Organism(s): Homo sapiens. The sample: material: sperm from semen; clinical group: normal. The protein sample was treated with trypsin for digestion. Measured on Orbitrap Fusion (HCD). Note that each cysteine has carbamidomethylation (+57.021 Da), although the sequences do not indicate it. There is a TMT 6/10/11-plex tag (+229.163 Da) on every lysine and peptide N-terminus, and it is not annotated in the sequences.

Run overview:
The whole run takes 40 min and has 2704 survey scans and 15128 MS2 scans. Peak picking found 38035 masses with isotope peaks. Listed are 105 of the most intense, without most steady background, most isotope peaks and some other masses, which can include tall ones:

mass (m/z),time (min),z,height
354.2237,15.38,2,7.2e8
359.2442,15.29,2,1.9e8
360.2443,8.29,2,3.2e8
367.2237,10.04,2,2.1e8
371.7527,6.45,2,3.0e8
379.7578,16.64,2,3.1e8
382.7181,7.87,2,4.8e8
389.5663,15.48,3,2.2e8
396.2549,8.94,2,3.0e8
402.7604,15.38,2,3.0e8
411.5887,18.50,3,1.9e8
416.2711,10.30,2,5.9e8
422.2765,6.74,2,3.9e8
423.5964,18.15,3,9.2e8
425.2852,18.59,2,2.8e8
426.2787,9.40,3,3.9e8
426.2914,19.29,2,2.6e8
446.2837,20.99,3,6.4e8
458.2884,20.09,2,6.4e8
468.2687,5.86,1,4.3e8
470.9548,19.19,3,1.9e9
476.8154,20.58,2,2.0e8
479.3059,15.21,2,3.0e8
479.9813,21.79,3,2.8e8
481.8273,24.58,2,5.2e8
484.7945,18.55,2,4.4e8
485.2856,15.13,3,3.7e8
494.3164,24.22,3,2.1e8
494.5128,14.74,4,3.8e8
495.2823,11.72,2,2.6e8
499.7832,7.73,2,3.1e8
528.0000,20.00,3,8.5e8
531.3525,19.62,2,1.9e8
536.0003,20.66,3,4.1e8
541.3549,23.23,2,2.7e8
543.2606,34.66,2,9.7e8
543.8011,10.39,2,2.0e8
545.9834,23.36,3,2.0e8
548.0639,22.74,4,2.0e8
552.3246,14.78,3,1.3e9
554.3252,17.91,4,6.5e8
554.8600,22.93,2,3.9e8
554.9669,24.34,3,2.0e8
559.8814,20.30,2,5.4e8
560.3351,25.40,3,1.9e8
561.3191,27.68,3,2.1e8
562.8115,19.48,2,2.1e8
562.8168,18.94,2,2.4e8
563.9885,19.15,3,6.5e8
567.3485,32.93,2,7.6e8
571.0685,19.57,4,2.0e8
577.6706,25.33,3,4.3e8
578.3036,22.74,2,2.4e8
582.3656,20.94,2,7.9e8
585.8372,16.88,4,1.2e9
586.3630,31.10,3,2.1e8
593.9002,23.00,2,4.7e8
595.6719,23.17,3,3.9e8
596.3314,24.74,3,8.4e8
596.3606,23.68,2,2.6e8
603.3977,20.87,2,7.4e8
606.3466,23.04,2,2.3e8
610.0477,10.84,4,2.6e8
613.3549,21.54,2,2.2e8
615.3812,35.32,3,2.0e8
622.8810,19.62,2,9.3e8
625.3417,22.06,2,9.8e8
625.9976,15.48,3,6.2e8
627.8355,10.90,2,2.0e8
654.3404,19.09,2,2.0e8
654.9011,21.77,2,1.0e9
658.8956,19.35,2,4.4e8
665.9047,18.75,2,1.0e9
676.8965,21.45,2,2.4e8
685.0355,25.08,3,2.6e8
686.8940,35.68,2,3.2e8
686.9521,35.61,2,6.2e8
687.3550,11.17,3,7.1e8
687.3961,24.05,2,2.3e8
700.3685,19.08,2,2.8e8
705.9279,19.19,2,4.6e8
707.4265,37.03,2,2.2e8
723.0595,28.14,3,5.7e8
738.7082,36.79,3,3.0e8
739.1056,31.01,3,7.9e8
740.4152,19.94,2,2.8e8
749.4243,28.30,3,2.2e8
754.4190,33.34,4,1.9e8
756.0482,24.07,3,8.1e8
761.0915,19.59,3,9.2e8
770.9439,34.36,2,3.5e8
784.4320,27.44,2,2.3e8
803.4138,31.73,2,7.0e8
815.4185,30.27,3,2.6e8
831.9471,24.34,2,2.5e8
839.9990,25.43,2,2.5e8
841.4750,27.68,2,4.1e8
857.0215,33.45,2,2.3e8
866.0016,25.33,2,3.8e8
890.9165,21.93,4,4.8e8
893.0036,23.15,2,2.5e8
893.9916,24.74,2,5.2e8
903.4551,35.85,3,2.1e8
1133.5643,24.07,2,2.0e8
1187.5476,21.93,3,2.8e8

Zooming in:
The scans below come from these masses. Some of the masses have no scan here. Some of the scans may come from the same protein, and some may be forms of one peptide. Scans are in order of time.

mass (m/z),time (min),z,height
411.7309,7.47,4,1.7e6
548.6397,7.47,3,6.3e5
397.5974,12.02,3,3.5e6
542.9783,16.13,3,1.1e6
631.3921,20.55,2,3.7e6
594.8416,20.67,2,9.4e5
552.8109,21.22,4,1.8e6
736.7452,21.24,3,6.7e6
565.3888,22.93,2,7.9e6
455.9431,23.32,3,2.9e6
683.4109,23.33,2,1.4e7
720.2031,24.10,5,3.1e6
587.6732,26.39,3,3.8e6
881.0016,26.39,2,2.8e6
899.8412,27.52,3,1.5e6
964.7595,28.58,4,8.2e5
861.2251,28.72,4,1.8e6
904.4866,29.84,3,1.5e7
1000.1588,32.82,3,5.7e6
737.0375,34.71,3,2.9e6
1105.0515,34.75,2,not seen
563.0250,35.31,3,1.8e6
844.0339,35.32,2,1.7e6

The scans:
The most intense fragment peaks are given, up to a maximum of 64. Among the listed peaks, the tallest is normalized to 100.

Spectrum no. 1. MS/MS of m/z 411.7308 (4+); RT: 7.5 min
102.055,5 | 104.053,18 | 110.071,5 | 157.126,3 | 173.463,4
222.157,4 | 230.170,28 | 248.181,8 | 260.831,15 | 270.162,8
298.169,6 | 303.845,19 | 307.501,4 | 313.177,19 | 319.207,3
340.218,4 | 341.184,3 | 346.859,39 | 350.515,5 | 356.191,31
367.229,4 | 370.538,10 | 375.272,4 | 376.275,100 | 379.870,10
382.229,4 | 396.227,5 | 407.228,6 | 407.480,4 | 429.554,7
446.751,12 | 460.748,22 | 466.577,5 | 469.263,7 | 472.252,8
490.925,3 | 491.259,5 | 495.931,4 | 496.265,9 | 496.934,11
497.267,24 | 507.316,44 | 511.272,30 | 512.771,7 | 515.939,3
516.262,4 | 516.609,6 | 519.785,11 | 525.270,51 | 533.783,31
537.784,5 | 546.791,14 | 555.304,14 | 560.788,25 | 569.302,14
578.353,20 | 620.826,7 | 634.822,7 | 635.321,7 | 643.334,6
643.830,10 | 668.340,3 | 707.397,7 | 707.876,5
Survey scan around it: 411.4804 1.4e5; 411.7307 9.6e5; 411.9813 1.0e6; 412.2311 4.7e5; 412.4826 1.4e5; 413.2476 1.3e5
Rank 1: HRREEEAMK
Posterior probability: 99%
Protein: 5'-deoxynucleotidase HDDC2 (HDDC2, Q7Z4H3)
Identified fragments:
ion	m/z
y1	376.275
b6-NH3++	525.270
y2	507.316
b6++	533.783
b6+++	356.191
tag ion	230.170
b7-NH3++	560.788
b5-NH3++	460.748
y3	578.353
b5+++	313.177
imm(M)	104.053
b7++	569.302
b7+++	379.870
b4+++	270.162
b8++ iso1	635.321
b5++	469.263
b8++	634.822
y4	707.397
parent-H2O++++	407.228
imm(H)	110.071
b4-NH3++	396.227
imm(E)	102.055
b1	367.229
parent-H2O++++ iso1	407.480
b3++	340.218

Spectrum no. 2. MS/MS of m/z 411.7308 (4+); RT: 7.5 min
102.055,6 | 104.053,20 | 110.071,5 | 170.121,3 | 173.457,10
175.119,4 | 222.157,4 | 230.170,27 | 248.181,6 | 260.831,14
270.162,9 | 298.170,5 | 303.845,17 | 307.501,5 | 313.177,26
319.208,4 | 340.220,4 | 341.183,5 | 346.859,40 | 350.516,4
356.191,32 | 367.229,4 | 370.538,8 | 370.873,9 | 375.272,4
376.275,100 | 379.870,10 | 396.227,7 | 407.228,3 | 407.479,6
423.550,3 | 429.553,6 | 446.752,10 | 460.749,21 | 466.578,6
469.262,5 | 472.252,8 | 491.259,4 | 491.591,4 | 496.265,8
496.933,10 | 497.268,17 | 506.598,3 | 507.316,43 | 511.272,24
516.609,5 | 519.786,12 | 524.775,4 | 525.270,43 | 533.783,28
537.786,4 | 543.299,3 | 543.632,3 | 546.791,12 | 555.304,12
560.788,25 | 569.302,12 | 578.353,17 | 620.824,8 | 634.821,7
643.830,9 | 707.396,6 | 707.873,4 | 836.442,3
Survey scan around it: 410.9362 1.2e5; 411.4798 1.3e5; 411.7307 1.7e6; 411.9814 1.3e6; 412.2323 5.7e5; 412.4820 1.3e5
Same precursor as scan 1 and at about the same time. Recurring here: scan 1's b6+++, b7++, b7+++, b8++, y1, y2, y3 and y4.
Rank 1: HRREEEAMK
Posterior probability: 99%
Protein: 5'-deoxynucleotidase HDDC2 (HDDC2, Q7Z4H3)
Identified fragments:
ion	m/z
y1	376.275
y2	507.316
b6-NH3++	525.270
b6+++	356.191
b6++	533.783
tag ion	230.170
b5+++	313.177
b7-NH3++	560.788
b5-NH3++	460.749
imm(M)	104.053
y3	578.353
b7++	569.302
b7+++	379.870
b4+++	270.162
b8++	634.821
b4-NH3++	396.227
y4	707.396
imm(E)	102.055
parent-NH3++++	407.479
imm(H)	110.071
b5++	469.262
b3++	340.220
b1	367.229
b6-H2O++	524.775
parent-H2O++++	407.228
b8+++	423.550
y5	836.442

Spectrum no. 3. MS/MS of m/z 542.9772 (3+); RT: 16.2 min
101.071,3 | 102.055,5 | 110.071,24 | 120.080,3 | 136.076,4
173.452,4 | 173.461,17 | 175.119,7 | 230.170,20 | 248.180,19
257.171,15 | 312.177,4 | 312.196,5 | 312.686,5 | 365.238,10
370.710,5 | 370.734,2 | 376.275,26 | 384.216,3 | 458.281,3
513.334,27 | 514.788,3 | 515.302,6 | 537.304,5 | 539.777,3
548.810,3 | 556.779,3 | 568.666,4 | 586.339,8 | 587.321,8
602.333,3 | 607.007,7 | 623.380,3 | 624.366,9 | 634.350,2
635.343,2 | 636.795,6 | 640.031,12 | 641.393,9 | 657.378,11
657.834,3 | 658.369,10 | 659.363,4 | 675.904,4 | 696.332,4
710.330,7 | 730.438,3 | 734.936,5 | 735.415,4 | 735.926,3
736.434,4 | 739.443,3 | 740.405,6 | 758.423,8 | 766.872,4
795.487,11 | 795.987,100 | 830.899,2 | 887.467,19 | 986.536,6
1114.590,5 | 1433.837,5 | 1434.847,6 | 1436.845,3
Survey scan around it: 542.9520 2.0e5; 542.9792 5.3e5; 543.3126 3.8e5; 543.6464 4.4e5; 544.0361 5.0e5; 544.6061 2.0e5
Rank 1: VADAATEVQHK
Posterior probability: 99%
Protein: Centrosomal protein of 170 kDa (CEP170, Q5SW79)
Identified fragments:
ion	m/z
y2	513.334
y1	376.275
imm(H)	110.071
tag ion	230.170
b7	887.467
y2++	257.171
b5	657.378
y3-NH3	624.366
y3	641.393
b4	586.339
b6	758.423
b8	986.536
b3	515.302
imm(E)	102.055
parent-NH3+++	537.304
y3-NH3++	312.686
b9	1114.590
y3-H2O	623.380
imm(Q)	101.071
y4++	370.734

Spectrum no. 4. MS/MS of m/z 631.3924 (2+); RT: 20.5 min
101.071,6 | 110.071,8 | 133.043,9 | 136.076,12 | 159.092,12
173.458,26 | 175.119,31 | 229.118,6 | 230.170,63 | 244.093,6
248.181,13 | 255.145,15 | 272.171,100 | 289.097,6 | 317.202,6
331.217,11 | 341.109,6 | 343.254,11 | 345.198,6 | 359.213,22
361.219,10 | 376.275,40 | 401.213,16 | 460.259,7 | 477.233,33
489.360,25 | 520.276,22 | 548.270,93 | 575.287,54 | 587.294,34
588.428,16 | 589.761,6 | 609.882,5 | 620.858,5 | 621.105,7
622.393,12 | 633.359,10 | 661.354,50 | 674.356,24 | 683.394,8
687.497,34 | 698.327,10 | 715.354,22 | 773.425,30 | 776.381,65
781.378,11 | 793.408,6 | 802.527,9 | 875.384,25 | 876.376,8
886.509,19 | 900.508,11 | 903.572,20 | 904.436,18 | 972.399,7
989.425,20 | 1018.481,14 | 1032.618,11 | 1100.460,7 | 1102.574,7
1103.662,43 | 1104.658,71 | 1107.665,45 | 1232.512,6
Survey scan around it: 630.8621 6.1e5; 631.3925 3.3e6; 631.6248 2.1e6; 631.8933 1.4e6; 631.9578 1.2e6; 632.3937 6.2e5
Rank 1: ETDVVLK
Posterior probability: 99%
Protein: A-kinase anchor protein 12 (AKAP12, Q02952)
Identified fragments:
ion	m/z
tag ion	230.170
b3	575.287
y1	376.275
y4	687.497
b5	773.425
y2	489.360
b4	674.356
b1	359.213
y6	903.572
b6	886.509
y3	588.428
parent-H2O++	622.393
a1	331.217
y5	802.527
b2	460.259

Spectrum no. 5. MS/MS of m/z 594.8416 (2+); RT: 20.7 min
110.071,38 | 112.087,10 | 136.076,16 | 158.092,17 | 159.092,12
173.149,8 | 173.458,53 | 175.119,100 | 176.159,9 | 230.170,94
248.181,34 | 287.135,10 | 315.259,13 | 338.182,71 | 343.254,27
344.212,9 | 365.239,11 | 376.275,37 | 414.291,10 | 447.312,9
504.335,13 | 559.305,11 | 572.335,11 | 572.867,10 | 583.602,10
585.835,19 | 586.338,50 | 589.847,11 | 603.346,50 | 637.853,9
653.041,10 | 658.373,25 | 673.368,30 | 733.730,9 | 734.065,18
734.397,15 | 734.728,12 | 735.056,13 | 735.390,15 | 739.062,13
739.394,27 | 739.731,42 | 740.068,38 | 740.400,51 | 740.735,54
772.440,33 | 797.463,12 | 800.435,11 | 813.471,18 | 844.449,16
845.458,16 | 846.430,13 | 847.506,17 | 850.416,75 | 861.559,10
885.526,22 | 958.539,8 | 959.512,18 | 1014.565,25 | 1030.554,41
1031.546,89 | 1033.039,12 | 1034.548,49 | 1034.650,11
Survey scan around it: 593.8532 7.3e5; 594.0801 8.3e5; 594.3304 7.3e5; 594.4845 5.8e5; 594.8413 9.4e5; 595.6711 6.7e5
Rank 1: LQDSVLER
Posterior probability: 80%
Protein: Golgi phosphoprotein 3-like (GOLPH3L, Q9H4A5), if the peptide is right
Identified fragments:
ion	m/z
y1	175.119
tag ion	230.170
b3	586.338
y5	603.346
b5	772.440
b4	673.368
b1	343.254
b7	1014.565
b6	885.526
parent-H2O++	585.835
y1-NH3	158.092
y7	846.430
a1	315.259
y2-NH3	287.135
imm(R-NH3)	112.087

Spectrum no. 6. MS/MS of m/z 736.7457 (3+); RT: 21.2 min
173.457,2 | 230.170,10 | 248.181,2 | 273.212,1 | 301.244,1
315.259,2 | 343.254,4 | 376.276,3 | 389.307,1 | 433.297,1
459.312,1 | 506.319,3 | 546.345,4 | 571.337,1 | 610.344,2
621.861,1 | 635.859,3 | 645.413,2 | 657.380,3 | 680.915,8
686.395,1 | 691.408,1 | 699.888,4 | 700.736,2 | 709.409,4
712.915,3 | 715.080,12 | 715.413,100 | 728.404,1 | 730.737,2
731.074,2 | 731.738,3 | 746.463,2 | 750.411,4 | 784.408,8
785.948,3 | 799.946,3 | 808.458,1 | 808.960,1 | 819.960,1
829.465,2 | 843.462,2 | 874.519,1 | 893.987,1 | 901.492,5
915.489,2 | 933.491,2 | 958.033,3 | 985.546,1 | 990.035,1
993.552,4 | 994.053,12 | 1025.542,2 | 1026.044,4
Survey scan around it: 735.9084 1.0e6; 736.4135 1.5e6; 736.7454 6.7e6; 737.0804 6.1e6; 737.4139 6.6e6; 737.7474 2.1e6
Rank 1: LYYDKEQTVSM(ox)K
Posterior probability: 99%
Protein: Carbonic anhydrase 4 (CA4, P22748)
Identified fragments:
ion	m/z
parent-CH4SO+++	715.413
tag ion	230.170
b4	784.408
y8-CH4SO++	680.915
y11-CH4SO++	901.492
b8++	750.411
b1	343.254
y3-CH4SO	546.345
b7++	699.888
y4	709.409
b9++	799.946
b6++	635.859
y1	376.276
y8++	712.915
b2	506.319
parent-NH3+++	731.074
y5-CH4SO	746.463
a1	315.259
y3	610.344
y4-CH4SO	645.413
y11++	933.491
b10++	843.462
parent-H2O+++	730.737
y6-CH4SO	874.519
y2-CH4SO	459.312
y4-H2O	691.408
b5++	571.337

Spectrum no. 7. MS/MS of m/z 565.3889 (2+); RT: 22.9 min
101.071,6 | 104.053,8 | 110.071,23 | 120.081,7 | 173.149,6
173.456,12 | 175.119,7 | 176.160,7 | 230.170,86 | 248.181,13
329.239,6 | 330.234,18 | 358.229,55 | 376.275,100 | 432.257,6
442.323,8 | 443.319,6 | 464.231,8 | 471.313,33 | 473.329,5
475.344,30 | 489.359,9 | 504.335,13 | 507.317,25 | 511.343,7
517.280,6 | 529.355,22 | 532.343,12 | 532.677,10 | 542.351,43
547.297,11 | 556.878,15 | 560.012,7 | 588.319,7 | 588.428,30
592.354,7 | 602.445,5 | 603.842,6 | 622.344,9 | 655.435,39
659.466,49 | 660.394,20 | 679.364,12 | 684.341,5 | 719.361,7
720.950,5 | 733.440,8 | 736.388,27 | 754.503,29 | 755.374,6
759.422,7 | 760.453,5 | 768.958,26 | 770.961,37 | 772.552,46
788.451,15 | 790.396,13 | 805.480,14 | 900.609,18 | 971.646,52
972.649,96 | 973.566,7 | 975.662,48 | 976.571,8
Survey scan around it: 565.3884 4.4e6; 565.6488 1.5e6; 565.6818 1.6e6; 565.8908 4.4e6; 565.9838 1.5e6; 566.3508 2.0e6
Rank 1: unidentified

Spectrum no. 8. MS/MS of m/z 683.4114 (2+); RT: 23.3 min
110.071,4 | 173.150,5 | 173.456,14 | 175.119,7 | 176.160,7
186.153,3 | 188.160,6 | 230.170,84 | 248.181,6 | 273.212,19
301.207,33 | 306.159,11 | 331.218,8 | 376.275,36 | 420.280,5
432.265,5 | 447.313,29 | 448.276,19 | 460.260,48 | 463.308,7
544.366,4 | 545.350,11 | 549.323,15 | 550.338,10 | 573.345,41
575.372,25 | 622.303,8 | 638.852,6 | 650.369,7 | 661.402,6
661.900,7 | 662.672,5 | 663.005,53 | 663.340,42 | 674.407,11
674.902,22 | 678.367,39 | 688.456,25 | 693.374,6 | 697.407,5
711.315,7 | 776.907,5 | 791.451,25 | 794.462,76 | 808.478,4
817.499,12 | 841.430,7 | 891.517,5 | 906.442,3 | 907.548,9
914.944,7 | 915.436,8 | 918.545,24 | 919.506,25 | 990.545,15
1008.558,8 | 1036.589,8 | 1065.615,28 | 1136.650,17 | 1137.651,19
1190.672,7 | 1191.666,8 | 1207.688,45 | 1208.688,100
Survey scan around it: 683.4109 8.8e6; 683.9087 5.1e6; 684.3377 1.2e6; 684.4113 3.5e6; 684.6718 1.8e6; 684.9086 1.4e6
Rank 1: AFTELQAK
Posterior probability: 99%
Protein: Prefoldin subunit 1 (PFDN1, O60925)
Identified fragments:
ion	m/z
tag ion	230.170
b4	678.367
y1	376.275
b1	301.207
y2	447.313
y7	1065.615
y4	688.456
b5	791.451
y3	575.372
b6	919.506
y6	918.545
parent-NH3++	674.902
a1	273.212
b2	448.276
b3	549.323
b7	990.545
y5	817.499
parent-H2O++	674.407
a4	650.369
a6	891.517
a2	420.280

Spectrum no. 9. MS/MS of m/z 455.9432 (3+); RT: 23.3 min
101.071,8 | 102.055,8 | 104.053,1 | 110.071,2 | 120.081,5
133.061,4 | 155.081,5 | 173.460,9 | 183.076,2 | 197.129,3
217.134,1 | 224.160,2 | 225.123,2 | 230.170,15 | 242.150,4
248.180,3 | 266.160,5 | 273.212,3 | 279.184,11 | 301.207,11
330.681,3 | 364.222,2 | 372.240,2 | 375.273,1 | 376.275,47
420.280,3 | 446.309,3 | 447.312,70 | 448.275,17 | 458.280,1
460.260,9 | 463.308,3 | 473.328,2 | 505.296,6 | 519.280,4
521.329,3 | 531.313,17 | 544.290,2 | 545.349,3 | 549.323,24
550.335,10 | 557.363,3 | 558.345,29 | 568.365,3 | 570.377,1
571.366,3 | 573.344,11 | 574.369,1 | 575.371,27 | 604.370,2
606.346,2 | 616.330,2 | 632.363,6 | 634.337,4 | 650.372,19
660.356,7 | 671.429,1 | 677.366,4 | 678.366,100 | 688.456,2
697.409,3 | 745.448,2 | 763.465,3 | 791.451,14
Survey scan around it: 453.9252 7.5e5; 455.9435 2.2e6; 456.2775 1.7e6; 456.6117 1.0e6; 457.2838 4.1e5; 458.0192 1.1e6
Same neutral mass as scan 8, at another charge and at about the same time. The peaks in common include that scan's b2, b3, b4, b5, y1, y2, y3 and y4.
Rank 1: AFTELQAK
Posterior probability: 99%
Protein: Prefoldin subunit 1 (PFDN1, O60925)
Identified fragments:
ion	m/z
b4	678.366
y2	447.312
y1	376.275
y3-NH3	558.345
y3	575.371
b3	549.323
a4	650.372
b2	448.275
b3-H2O	531.313
tag ion	230.170
b5	791.451
b1	301.207
imm(Q)	101.071
imm(E)	102.055
b4-H2O	660.356
imm(F)	120.081
int LQ	242.150
a3	521.329
y3-H2O	557.363
a1	273.212
a2	420.280
y4	688.456
y2++	224.160
y4-NH3	671.429

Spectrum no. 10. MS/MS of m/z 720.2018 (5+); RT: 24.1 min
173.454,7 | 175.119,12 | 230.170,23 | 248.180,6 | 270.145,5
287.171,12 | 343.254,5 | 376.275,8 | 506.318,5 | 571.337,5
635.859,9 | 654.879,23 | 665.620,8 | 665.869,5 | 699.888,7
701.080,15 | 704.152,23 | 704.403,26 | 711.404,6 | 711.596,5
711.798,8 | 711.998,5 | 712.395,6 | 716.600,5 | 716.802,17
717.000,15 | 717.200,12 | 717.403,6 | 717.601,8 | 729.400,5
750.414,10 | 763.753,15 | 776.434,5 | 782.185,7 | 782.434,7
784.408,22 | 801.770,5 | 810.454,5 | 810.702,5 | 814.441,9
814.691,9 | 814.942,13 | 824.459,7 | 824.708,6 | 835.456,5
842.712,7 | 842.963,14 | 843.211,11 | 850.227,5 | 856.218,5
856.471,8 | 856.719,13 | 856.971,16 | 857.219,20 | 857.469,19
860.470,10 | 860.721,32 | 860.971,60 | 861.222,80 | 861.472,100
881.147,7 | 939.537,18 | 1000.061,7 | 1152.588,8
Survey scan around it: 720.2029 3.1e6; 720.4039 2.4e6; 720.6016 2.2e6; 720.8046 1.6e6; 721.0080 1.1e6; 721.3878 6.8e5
Against scan 6, this peptide measures about 1388.76 Da heavier. Shared peaks include that scan's b1, b2, b4, b5++, b6++, b7++ and b8++.
Rank 1: LYYDKEQTVSMKDNVRPLQQLGQR
Posterior probability: 99%
Protein: Carbonic anhydrase 4 (CA4, P22748)
Identified fragments:
ion	m/z
y11++	654.879
tag ion	230.170
b4	784.408
y8	939.537
parent-NH3^5	716.802
parent-NH3^5 iso1	717.000
b13+++	763.753
parent-NH3^5 iso2	717.200
y1	175.119
b8++	750.414
b6++	635.859
y15++	1000.061
b7++	699.888
y12++	712.395
parent-NH3^5 iso3	717.403
b1	343.254
y6	729.400
parent-H2O^5	716.600
b2	506.318
b5++	571.337
y18+++	776.434
b14+++	801.770

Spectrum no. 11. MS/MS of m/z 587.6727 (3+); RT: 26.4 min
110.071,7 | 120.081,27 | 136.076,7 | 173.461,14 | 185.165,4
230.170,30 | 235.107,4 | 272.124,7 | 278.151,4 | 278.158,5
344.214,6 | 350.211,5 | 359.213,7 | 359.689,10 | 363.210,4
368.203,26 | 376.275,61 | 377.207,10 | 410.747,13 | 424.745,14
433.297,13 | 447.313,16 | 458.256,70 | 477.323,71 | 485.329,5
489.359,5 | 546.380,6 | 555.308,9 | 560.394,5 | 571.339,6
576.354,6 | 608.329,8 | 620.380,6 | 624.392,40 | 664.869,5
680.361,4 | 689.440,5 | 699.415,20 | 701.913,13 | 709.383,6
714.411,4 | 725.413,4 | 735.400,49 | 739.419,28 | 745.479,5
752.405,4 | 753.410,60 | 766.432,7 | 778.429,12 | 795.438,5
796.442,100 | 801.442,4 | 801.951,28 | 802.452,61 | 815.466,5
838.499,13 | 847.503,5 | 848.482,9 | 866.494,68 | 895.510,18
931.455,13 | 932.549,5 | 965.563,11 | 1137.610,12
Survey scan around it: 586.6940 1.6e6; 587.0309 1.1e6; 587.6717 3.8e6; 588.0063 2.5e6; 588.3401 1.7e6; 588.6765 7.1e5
Rank 1: NNPPTLVGDFTK
Posterior probability: 99%
Protein: Serine/threonine-protein kinase 26 (STK26, Q9P289)
Identified fragments:
ion	m/z
y5	796.442
y2	477.323
b2	458.256
b6	866.494
y1	376.275
b5	753.410
b5-H2O	735.400
y3	624.392
tag ion	230.170
y4	739.419
imm(F)	120.081
y6	895.510
a6	838.499
b9	1137.610
y5-H2O	778.429
b7	965.563
b3	555.308
b6-H2O	848.482
int VGD	272.124
b1	344.214
a5	725.413

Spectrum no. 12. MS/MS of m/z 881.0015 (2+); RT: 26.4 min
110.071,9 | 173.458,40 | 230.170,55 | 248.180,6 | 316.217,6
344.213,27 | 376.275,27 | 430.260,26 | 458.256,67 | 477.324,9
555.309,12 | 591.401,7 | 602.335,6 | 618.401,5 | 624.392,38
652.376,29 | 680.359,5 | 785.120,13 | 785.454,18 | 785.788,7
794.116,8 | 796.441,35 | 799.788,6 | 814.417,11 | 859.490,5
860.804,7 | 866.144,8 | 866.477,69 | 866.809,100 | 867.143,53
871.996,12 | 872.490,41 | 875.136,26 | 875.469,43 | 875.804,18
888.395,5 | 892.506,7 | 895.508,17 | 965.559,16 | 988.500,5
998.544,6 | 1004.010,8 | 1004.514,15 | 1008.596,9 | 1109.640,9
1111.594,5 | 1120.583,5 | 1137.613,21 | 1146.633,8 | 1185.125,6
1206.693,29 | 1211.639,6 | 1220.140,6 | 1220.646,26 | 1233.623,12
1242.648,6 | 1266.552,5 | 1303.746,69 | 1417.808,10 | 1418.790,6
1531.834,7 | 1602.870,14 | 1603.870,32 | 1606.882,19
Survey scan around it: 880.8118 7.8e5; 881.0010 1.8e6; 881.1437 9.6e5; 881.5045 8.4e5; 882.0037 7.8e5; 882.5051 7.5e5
Same neutral mass as scan 11, in a different charge state and at about the same time. Recurring here: scan 11's b3, b7, b9, y1, y2, y3, y5 and y6.
Rank 1: NNPPTLVGDFTK
Posterior probability: 99%
Protein: Serine/threonine-protein kinase 26 (STK26, Q9P289)
Identified fragments:
ion	m/z
y10	1303.746
b2	458.256
tag ion	230.170
parent-NH3++	872.490
y3	624.392
y5	796.441
y10++	652.376
y9	1206.693
b1	344.213
y1	376.275
a2	430.260
b9	1137.613
y6	895.508
b7	965.559
parent-H2O++	871.996
b3	555.309
y8	1109.640
y7	1008.596
y2	477.324
a1	316.217
b9-NH3	1120.583

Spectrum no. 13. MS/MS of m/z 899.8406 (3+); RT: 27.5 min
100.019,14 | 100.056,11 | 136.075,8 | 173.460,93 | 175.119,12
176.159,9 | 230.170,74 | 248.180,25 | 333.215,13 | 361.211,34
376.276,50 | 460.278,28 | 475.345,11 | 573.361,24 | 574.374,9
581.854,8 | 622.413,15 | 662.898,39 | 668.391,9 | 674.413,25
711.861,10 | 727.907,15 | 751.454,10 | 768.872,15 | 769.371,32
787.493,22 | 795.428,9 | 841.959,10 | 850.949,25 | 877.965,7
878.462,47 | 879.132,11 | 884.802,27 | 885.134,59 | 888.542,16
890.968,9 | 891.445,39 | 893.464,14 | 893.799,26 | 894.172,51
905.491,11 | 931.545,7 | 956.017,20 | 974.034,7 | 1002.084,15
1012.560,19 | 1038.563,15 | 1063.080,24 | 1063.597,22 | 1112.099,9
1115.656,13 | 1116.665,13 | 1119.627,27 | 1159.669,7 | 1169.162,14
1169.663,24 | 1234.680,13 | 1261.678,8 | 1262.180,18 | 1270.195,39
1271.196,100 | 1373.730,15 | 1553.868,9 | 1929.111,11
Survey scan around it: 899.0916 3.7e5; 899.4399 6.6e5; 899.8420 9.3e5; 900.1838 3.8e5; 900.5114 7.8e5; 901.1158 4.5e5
Rank 1: MVLTLTQQNDESKEFVK
Posterior probability: 99%
Protein: Pericentriolar material 1 protein (PCM1, Q15154)
Identified fragments:
ion	m/z
tag ion	230.170
parent-NH3+++	894.172
y1	376.276
y7++	662.898
b1	361.211
b2	460.278
y15++	1119.627
b4	674.413
b3	573.361
y16++ iso1	1169.663
y14++	1063.080
b5	787.493
y12++	956.017
y13++	1012.560
b6	888.542
y3	622.413
b14++	1038.563
b10	1373.730
y16++	1169.162
a1	333.215
y2	475.345
y11++	905.491
y4	751.454
b15++	1112.099
y9	1553.868
b13++	974.034

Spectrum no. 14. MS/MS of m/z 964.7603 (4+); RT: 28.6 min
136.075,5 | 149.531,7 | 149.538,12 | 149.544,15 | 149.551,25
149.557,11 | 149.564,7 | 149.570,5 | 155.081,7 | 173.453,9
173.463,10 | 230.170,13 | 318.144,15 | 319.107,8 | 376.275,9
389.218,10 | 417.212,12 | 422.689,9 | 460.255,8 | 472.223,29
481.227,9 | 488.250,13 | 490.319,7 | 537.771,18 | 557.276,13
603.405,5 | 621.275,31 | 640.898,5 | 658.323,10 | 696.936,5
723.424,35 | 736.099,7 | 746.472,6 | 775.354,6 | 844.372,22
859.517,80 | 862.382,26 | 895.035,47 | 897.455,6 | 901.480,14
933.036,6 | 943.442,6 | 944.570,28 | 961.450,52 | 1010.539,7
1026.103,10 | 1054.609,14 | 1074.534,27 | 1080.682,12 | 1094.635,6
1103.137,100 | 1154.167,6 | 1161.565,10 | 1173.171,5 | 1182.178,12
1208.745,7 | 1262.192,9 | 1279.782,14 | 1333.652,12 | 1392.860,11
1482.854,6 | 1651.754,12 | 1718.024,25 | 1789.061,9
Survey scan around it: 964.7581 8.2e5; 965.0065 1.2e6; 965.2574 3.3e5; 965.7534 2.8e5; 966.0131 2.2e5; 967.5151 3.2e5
Rank 1: M(ox)EDPGSVLSTACGTPGYVAPEVLAQKPYSK
Posterior probability: 99%
Protein: Calcium/calmodulin-dependent protein kinase type 1 (CAMK1, Q14012)
Identified fragments:
ion	m/z
y16++	1103.137
y11++	859.517
b7	961.450
y12++	895.035
y4	723.424
b3	621.275
y13++	944.570
b8	1074.534
b6	862.382
y11	1718.024
b6-H2O	844.372
int PGY	318.144
y7	1279.782
y15++	1054.609
int PGYVA	488.250
b3-CH4SO	557.276
tag ion	230.170
int PGYV	417.212
y5	1080.682
y18++	1182.178
b14	1651.754
b11	1333.652
y8	1392.860
y14++	1026.103
b9	1161.565
y19++	1262.192
y12	1789.061
y1	376.275
int CGT	319.107
y6	1208.745
int PG	155.081
b8-CH4SO	1010.539
b7-H2O	943.442
b5	775.354
b7-CH4SO	897.455
y16-NH3++	1094.635
y9++	746.472
imm(Y)	136.075
y8++	696.936
y18-H2O++	1173.171

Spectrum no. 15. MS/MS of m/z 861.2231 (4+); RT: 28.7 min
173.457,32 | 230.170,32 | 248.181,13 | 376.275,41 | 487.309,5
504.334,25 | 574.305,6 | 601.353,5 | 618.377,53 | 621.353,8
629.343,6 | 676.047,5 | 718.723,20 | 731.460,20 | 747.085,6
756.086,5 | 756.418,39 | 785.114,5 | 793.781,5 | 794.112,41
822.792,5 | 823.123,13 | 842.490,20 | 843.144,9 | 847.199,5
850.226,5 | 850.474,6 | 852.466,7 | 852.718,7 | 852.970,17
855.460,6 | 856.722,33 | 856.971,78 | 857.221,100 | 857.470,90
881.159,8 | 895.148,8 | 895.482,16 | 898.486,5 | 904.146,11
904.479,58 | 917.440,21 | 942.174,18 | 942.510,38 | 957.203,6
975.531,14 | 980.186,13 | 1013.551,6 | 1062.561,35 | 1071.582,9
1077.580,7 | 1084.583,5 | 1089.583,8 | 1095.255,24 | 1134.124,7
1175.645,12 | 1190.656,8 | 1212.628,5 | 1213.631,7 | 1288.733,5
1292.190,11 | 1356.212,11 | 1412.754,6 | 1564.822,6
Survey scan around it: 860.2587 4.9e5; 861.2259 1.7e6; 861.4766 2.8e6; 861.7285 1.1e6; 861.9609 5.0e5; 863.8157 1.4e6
Rank 1: SQEVEDKTKEYELLSDELNQK
Posterior probability: 99%
Protein: Kinesin-1 heavy chain (KIF5B, P33176)
Identified fragments:
ion	m/z
parent-NH3++++ iso1	857.221
parent-NH3++++ iso2	857.470
parent-NH3++++	856.971
b17+++	904.479
y3	618.377
y1	376.275
b14+++	794.112
b13+++	756.418
b18+++ iso1	942.510
y7	1062.561
parent-H2O++++	856.722
tag ion	230.170
y2	504.334
b6	917.440
b12+++	718.723
y15+++	842.490
y4	731.460
b18+++	942.174
y6	975.531
b19+++	980.186
b15+++	823.123
y8	1175.645
b17++	1356.212
b14++	1190.656
b10+++	621.353
b12++	1077.580
b13++	1134.124
b3	574.305
b18++	1412.754
b7-NH3++	629.343
y2-NH3	487.309
y9	1288.733
y3-NH3	601.353

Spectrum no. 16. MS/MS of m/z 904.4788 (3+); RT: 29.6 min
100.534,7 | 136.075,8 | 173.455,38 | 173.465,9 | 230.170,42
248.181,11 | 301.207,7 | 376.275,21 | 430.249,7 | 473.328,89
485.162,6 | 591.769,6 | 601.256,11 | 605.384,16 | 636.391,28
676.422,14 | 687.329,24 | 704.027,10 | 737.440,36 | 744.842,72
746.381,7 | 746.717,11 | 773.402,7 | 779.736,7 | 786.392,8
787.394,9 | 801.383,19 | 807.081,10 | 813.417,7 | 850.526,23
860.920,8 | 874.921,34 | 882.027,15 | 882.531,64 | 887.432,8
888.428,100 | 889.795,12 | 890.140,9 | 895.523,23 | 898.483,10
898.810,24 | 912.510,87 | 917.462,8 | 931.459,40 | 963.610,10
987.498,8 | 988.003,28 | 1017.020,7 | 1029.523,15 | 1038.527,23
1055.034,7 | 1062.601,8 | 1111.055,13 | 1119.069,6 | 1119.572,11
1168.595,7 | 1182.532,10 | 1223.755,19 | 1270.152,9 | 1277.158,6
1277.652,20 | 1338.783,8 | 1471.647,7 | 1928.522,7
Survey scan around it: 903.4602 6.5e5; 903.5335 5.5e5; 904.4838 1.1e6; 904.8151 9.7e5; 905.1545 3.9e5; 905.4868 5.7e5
Rank 1: AENTQDVRDDDIFIITYPK
Posterior probability: 99%
Protein: Sulfotransferase 2B1 (SULT2B1, O00204)
Identified fragments:
ion	m/z
b6	888.428
y2	473.328
y13++	912.510
b11++	744.842
tag ion	230.170
b14++	931.459
y4	737.440
b13++	874.921
y3	636.391
b15++	988.003
parent-NH3+++	898.810
b10++	687.329
b16++	1038.527
y5	850.526
y1	376.275
b12++	801.383
y8	1223.755
b16-H2O++	1029.523
b17-H2O++	1111.055
parent-H2O+++	898.483
y6	963.610
imm(Y)	136.075
y9	1338.783
b7	987.498
b2	430.249
b18++	1168.595
b5	773.402
b11-NH3	1471.647
b1	301.207

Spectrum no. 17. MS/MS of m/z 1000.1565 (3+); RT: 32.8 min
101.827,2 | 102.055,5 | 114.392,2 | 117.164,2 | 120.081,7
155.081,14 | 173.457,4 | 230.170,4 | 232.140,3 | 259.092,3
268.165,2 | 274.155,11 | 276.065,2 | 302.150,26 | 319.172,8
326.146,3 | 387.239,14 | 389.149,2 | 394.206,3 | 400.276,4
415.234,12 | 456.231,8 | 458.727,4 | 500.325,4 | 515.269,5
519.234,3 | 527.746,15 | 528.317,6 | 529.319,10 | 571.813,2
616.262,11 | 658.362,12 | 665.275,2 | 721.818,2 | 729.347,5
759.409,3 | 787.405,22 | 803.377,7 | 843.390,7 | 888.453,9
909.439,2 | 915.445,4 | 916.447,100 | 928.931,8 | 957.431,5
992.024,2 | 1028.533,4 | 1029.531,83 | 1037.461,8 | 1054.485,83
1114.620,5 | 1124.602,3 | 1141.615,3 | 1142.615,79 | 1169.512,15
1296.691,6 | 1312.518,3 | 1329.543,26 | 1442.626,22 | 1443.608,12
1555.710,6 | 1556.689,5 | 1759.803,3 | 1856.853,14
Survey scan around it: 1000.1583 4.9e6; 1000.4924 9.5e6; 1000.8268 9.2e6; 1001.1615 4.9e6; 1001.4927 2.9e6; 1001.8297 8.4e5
Rank 1: GIEEEEILPGFILCDPNNLCHSGR
Posterior probability: 99%
Protein: Eukaryotic peptide chain release factor GTP-binding subunit ERF3A (GSPT1, P15170)
Identified fragments:
ion	m/z
b6	916.447
y9	1054.485
b7	1029.531
b8	1142.615
y11	1329.543
y3-NH3	302.150
y12	1442.626
b5	787.405
y10	1169.512
y9++	527.746
int PG	155.081
y16	1856.853
b4	658.362
int LPGF	415.234
y5	616.262
b3	529.319
a6	888.453
y16++	928.931
y4	456.231
y3	319.172
y9-NH3	1037.461
y7	843.390
imm(F)	120.081
y13	1555.710
b10	1296.691
int PGFIL	528.317
y6	729.347
a8	1114.620
imm(E)	102.055
y8	957.431
b2	400.276
tag ion	230.170
y2	232.140
int EE	259.092
b8-H2O	1124.602
y11-NH3	1312.518
y15	1759.803
int PNN	326.146
y9-NH3++	519.234
a5	759.409
y12++	721.818
y11++	665.275
int LPG	268.165
int LCD	389.149
int CD	276.065

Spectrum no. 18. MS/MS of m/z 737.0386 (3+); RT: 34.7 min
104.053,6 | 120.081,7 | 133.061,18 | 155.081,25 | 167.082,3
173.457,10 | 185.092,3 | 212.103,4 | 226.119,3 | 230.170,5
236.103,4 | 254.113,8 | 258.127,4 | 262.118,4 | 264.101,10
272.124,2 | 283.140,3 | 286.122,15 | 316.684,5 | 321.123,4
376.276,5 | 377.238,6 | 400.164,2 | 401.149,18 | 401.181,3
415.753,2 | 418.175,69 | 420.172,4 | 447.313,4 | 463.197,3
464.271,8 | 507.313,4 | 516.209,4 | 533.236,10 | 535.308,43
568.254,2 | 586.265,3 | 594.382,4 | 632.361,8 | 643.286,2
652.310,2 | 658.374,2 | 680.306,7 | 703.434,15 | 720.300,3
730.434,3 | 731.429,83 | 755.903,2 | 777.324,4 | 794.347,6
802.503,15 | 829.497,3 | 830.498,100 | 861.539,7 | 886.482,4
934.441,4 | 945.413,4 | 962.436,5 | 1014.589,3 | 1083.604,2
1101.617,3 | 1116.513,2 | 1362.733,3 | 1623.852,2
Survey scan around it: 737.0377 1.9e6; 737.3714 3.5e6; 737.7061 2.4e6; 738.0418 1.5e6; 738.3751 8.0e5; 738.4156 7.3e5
Rank 1: FSAPVVPSSFNFGGPAPGMN
Posterior probability: 99%
Protein: Importin-7 (IPO7, O95373)
Identified fragments:
ion	m/z
b6	830.498
b5	731.429
y4	418.175
b3	535.308
int GP	155.081
y4-NH3	401.149
y1	133.061
a6	802.503
a5	703.434
int PGM	286.122
int PSSFN	533.236
y2	264.101
b4	632.361
b2	464.271
int PSS-H2O	254.113
imm(F)	120.081
int PSSFNF	680.306
imm(M)	104.053
b1	377.238
tag ion	230.170
a3	507.313
y3	321.123
int FN	262.118
int GGP	212.103
int GGPA	283.140
b9	1101.617
b8	1014.589
int GPA	226.119
int PS-H2O	167.082
y6	586.265
b11	1362.733
int PS	185.092
int PSS	272.124
b9-H2O	1083.604
y4-H2O	400.164
y7	643.286

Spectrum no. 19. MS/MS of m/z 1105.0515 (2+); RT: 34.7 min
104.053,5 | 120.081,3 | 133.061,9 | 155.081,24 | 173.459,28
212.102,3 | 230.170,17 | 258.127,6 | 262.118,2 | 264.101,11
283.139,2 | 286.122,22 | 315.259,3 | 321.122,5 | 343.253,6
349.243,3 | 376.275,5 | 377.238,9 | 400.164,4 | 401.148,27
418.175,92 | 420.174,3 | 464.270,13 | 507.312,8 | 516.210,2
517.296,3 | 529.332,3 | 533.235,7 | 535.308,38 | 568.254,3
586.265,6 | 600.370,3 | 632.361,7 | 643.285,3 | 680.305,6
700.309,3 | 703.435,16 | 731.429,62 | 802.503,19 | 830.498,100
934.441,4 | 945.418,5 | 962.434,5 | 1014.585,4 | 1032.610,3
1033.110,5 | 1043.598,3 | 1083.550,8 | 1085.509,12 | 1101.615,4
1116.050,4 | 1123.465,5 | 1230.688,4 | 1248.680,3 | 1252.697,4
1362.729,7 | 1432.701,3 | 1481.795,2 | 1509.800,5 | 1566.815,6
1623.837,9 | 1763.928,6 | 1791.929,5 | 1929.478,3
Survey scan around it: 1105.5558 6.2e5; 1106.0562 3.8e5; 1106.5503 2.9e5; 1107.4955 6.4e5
The same neutral mass as scan 18, in a different charge state and at about the same time. Shared peaks include scan 18's b9, b11, y1, y2, y3, y4, y6 and y7.
Rank 1: FSAPVVPSSFNFGGPAPGMN
Posterior probability: 99%
Protein: Importin-7 (IPO7, O95373)
Identified fragments:
ion	m/z
b6	830.498
y4	418.175
b5	731.429
b3	535.308
y4-NH3	401.148
int GP	155.081
int PGM	286.122
a6	802.503
tag ion	230.170
a5	703.435
b2	464.270
y2	264.101
b14	1623.837
y1	133.061
b1	377.238
a3	507.312
b11	1362.729
int PSSFN	533.235
b4	632.361
y6	586.265
b13	1566.815
a16	1763.928
int PSSFNF	680.305
b12	1509.800
y3	321.122
imm(M)	104.053
b16	1791.929
b9	1101.615
y4-H2O	400.164
b8	1014.585
a1	349.243
y7	643.285
b3-H2O	517.296
b10	1248.680
imm(F)	120.081
int GGP	212.102
y8	700.309
a12	1481.795
int GGPA	283.139
int FN	262.118

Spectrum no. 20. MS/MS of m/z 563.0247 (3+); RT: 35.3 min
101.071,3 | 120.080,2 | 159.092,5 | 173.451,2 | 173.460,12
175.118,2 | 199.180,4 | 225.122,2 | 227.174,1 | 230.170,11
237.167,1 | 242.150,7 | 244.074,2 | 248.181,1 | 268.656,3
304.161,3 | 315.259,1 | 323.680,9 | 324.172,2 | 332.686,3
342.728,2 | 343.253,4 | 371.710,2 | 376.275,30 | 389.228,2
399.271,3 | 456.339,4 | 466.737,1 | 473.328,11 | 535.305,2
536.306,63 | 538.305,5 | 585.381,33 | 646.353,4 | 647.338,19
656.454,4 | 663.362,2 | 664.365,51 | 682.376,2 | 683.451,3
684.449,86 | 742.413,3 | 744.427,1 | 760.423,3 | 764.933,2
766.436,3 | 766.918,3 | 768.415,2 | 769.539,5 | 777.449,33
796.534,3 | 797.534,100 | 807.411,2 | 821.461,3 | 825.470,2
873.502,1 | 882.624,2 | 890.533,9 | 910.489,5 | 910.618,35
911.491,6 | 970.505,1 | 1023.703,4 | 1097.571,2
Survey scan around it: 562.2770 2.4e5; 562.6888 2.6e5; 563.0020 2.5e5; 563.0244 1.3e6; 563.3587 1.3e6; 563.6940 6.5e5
Rank 1: LLEVIILQCK
Posterior probability: 99%
Protein: Importin-7 (IPO7, O95373) (or a close relative)
Identified fragments:
ion	m/z
b5	797.534
b4	684.449
y2	536.306
y3	664.365
b6	910.618
b3	585.381
y4	777.449
y1	376.275
y3-NH3	647.338
tag ion	230.170
y5	890.533
int LQ	242.150
a5	769.539
int II-CO	199.180
b1	343.253
a4	656.454
b7	1023.703
b2	456.339
y3-H2O	646.353
y2++	268.656
y4-NH3	760.423
y3++	332.686
imm(Q)	101.071
y4++	389.228
y3-NH3++	324.172
a6	882.624
int II	227.174
y5-NH3	873.502
a1	315.259

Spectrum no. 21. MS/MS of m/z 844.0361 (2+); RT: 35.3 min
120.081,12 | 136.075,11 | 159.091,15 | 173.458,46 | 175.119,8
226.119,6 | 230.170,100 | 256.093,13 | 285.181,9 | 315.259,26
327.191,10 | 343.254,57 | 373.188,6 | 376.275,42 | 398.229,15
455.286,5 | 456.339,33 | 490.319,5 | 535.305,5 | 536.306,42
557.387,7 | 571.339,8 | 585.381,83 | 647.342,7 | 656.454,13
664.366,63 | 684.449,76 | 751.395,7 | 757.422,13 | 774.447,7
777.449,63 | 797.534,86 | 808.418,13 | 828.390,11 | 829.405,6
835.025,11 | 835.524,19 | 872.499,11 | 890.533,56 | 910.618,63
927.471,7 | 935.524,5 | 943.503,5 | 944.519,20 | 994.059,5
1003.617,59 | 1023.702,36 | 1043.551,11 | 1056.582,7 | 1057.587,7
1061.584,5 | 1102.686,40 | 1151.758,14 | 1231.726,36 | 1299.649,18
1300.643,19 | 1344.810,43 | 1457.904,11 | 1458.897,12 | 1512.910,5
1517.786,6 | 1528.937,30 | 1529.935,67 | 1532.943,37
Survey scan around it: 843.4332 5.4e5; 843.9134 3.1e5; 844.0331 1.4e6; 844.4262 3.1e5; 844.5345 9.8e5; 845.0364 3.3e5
Same neutral mass as scan 20, in a different charge state and at about the same time. The peaks in common include that scan's b5, b6, b7, y1, y2, y3, y4 and y5.
Rank 1: LLEVIILQCK
Posterior probability: 99%
Protein: Importin-7 (IPO7, O95373) (or a close relative)
Identified fragments:
ion	m/z
tag ion	230.170
b5	797.534
b3	585.381
b4	684.449
y4	777.449
b6	910.618
y3	664.366
y6	1003.617
b1	343.254
y5	890.533
y9	1344.810
y1	376.275
y2	536.306
y7	1102.686
b7	1023.702
y8	1231.726
b2	456.339
a1	315.259
parent-NH3++	835.524
b8	1151.758
a4	656.454
parent-H2O++	835.025
a3	557.387
y3-NH3	647.342
int LEVI	455.286

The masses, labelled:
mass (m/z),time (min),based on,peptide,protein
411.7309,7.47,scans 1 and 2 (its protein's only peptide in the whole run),HRREEEAMK,HDDC2 (rests on one peptide)
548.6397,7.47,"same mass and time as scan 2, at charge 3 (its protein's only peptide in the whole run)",HRREEEAMK,HDDC2 (rests on one peptide)
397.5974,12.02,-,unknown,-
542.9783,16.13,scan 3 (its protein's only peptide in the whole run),VADAATEVQHK,CEP170 (rests on one peptide)
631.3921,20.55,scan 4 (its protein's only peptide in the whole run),ETDVVLK,AKAP12 (rests on one peptide)
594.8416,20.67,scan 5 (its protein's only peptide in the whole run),LQDSVLER (uncertain),"GOLPH3L, if the peptide is right (rests on one peptide)"
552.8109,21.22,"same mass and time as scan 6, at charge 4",LYYDKEQTVSM(ox)K,CA4
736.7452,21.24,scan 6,LYYDKEQTVSM(ox)K,CA4
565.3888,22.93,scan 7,unknown,-
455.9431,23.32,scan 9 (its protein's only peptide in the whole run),AFTELQAK,PFDN1 (rests on one peptide)
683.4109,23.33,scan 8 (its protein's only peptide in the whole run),AFTELQAK,PFDN1 (rests on one peptide)
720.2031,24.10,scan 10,LYYDKEQTVSMKDNVRPLQQLGQR,CA4
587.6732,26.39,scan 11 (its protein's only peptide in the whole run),NNPPTLVGDFTK,STK26 (rests on one peptide)
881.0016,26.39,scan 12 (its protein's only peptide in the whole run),NNPPTLVGDFTK,STK26 (rests on one peptide)
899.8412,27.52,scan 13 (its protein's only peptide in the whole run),MVLTLTQQNDESKEFVK,PCM1 (rests on one peptide)
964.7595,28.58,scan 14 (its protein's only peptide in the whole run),M(ox)EDPGSVLSTACGTPGYVAPEVLAQKPYSK,CAMK1 (rests on one peptide)
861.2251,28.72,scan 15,SQEVEDKTKEYELLSDELNQK,KIF5B
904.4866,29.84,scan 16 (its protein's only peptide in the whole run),AENTQDVRDDDIFIITYPK,SULT2B1 (rests on one peptide)
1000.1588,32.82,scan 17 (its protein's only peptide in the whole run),GIEEEEILPGFILCDPNNLCHSGR,GSPT1 (rests on one peptide)
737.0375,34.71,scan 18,FSAPVVPSSFNFGGPAPGMN,IPO7
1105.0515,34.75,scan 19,FSAPVVPSSFNFGGPAPGMN,IPO7
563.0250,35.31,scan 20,LLEVIILQCK,IPO7 (or a close relative)
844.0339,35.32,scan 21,LLEVIILQCK,IPO7 (or a close relative)

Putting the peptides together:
- Scans 6 and 10: 2 peptides of Carbonic anhydrase 4 (CA4, P22748). These scans cover residues 256-279 of its 312 residues.
- Scans 18, 19, 20 and 21: 2 peptides of Importin-7 (IPO7, O95373). These scans cover residues 741-750 and 1019-1038 of its 1038 residues. 1 of the peptides could also come from a close relative.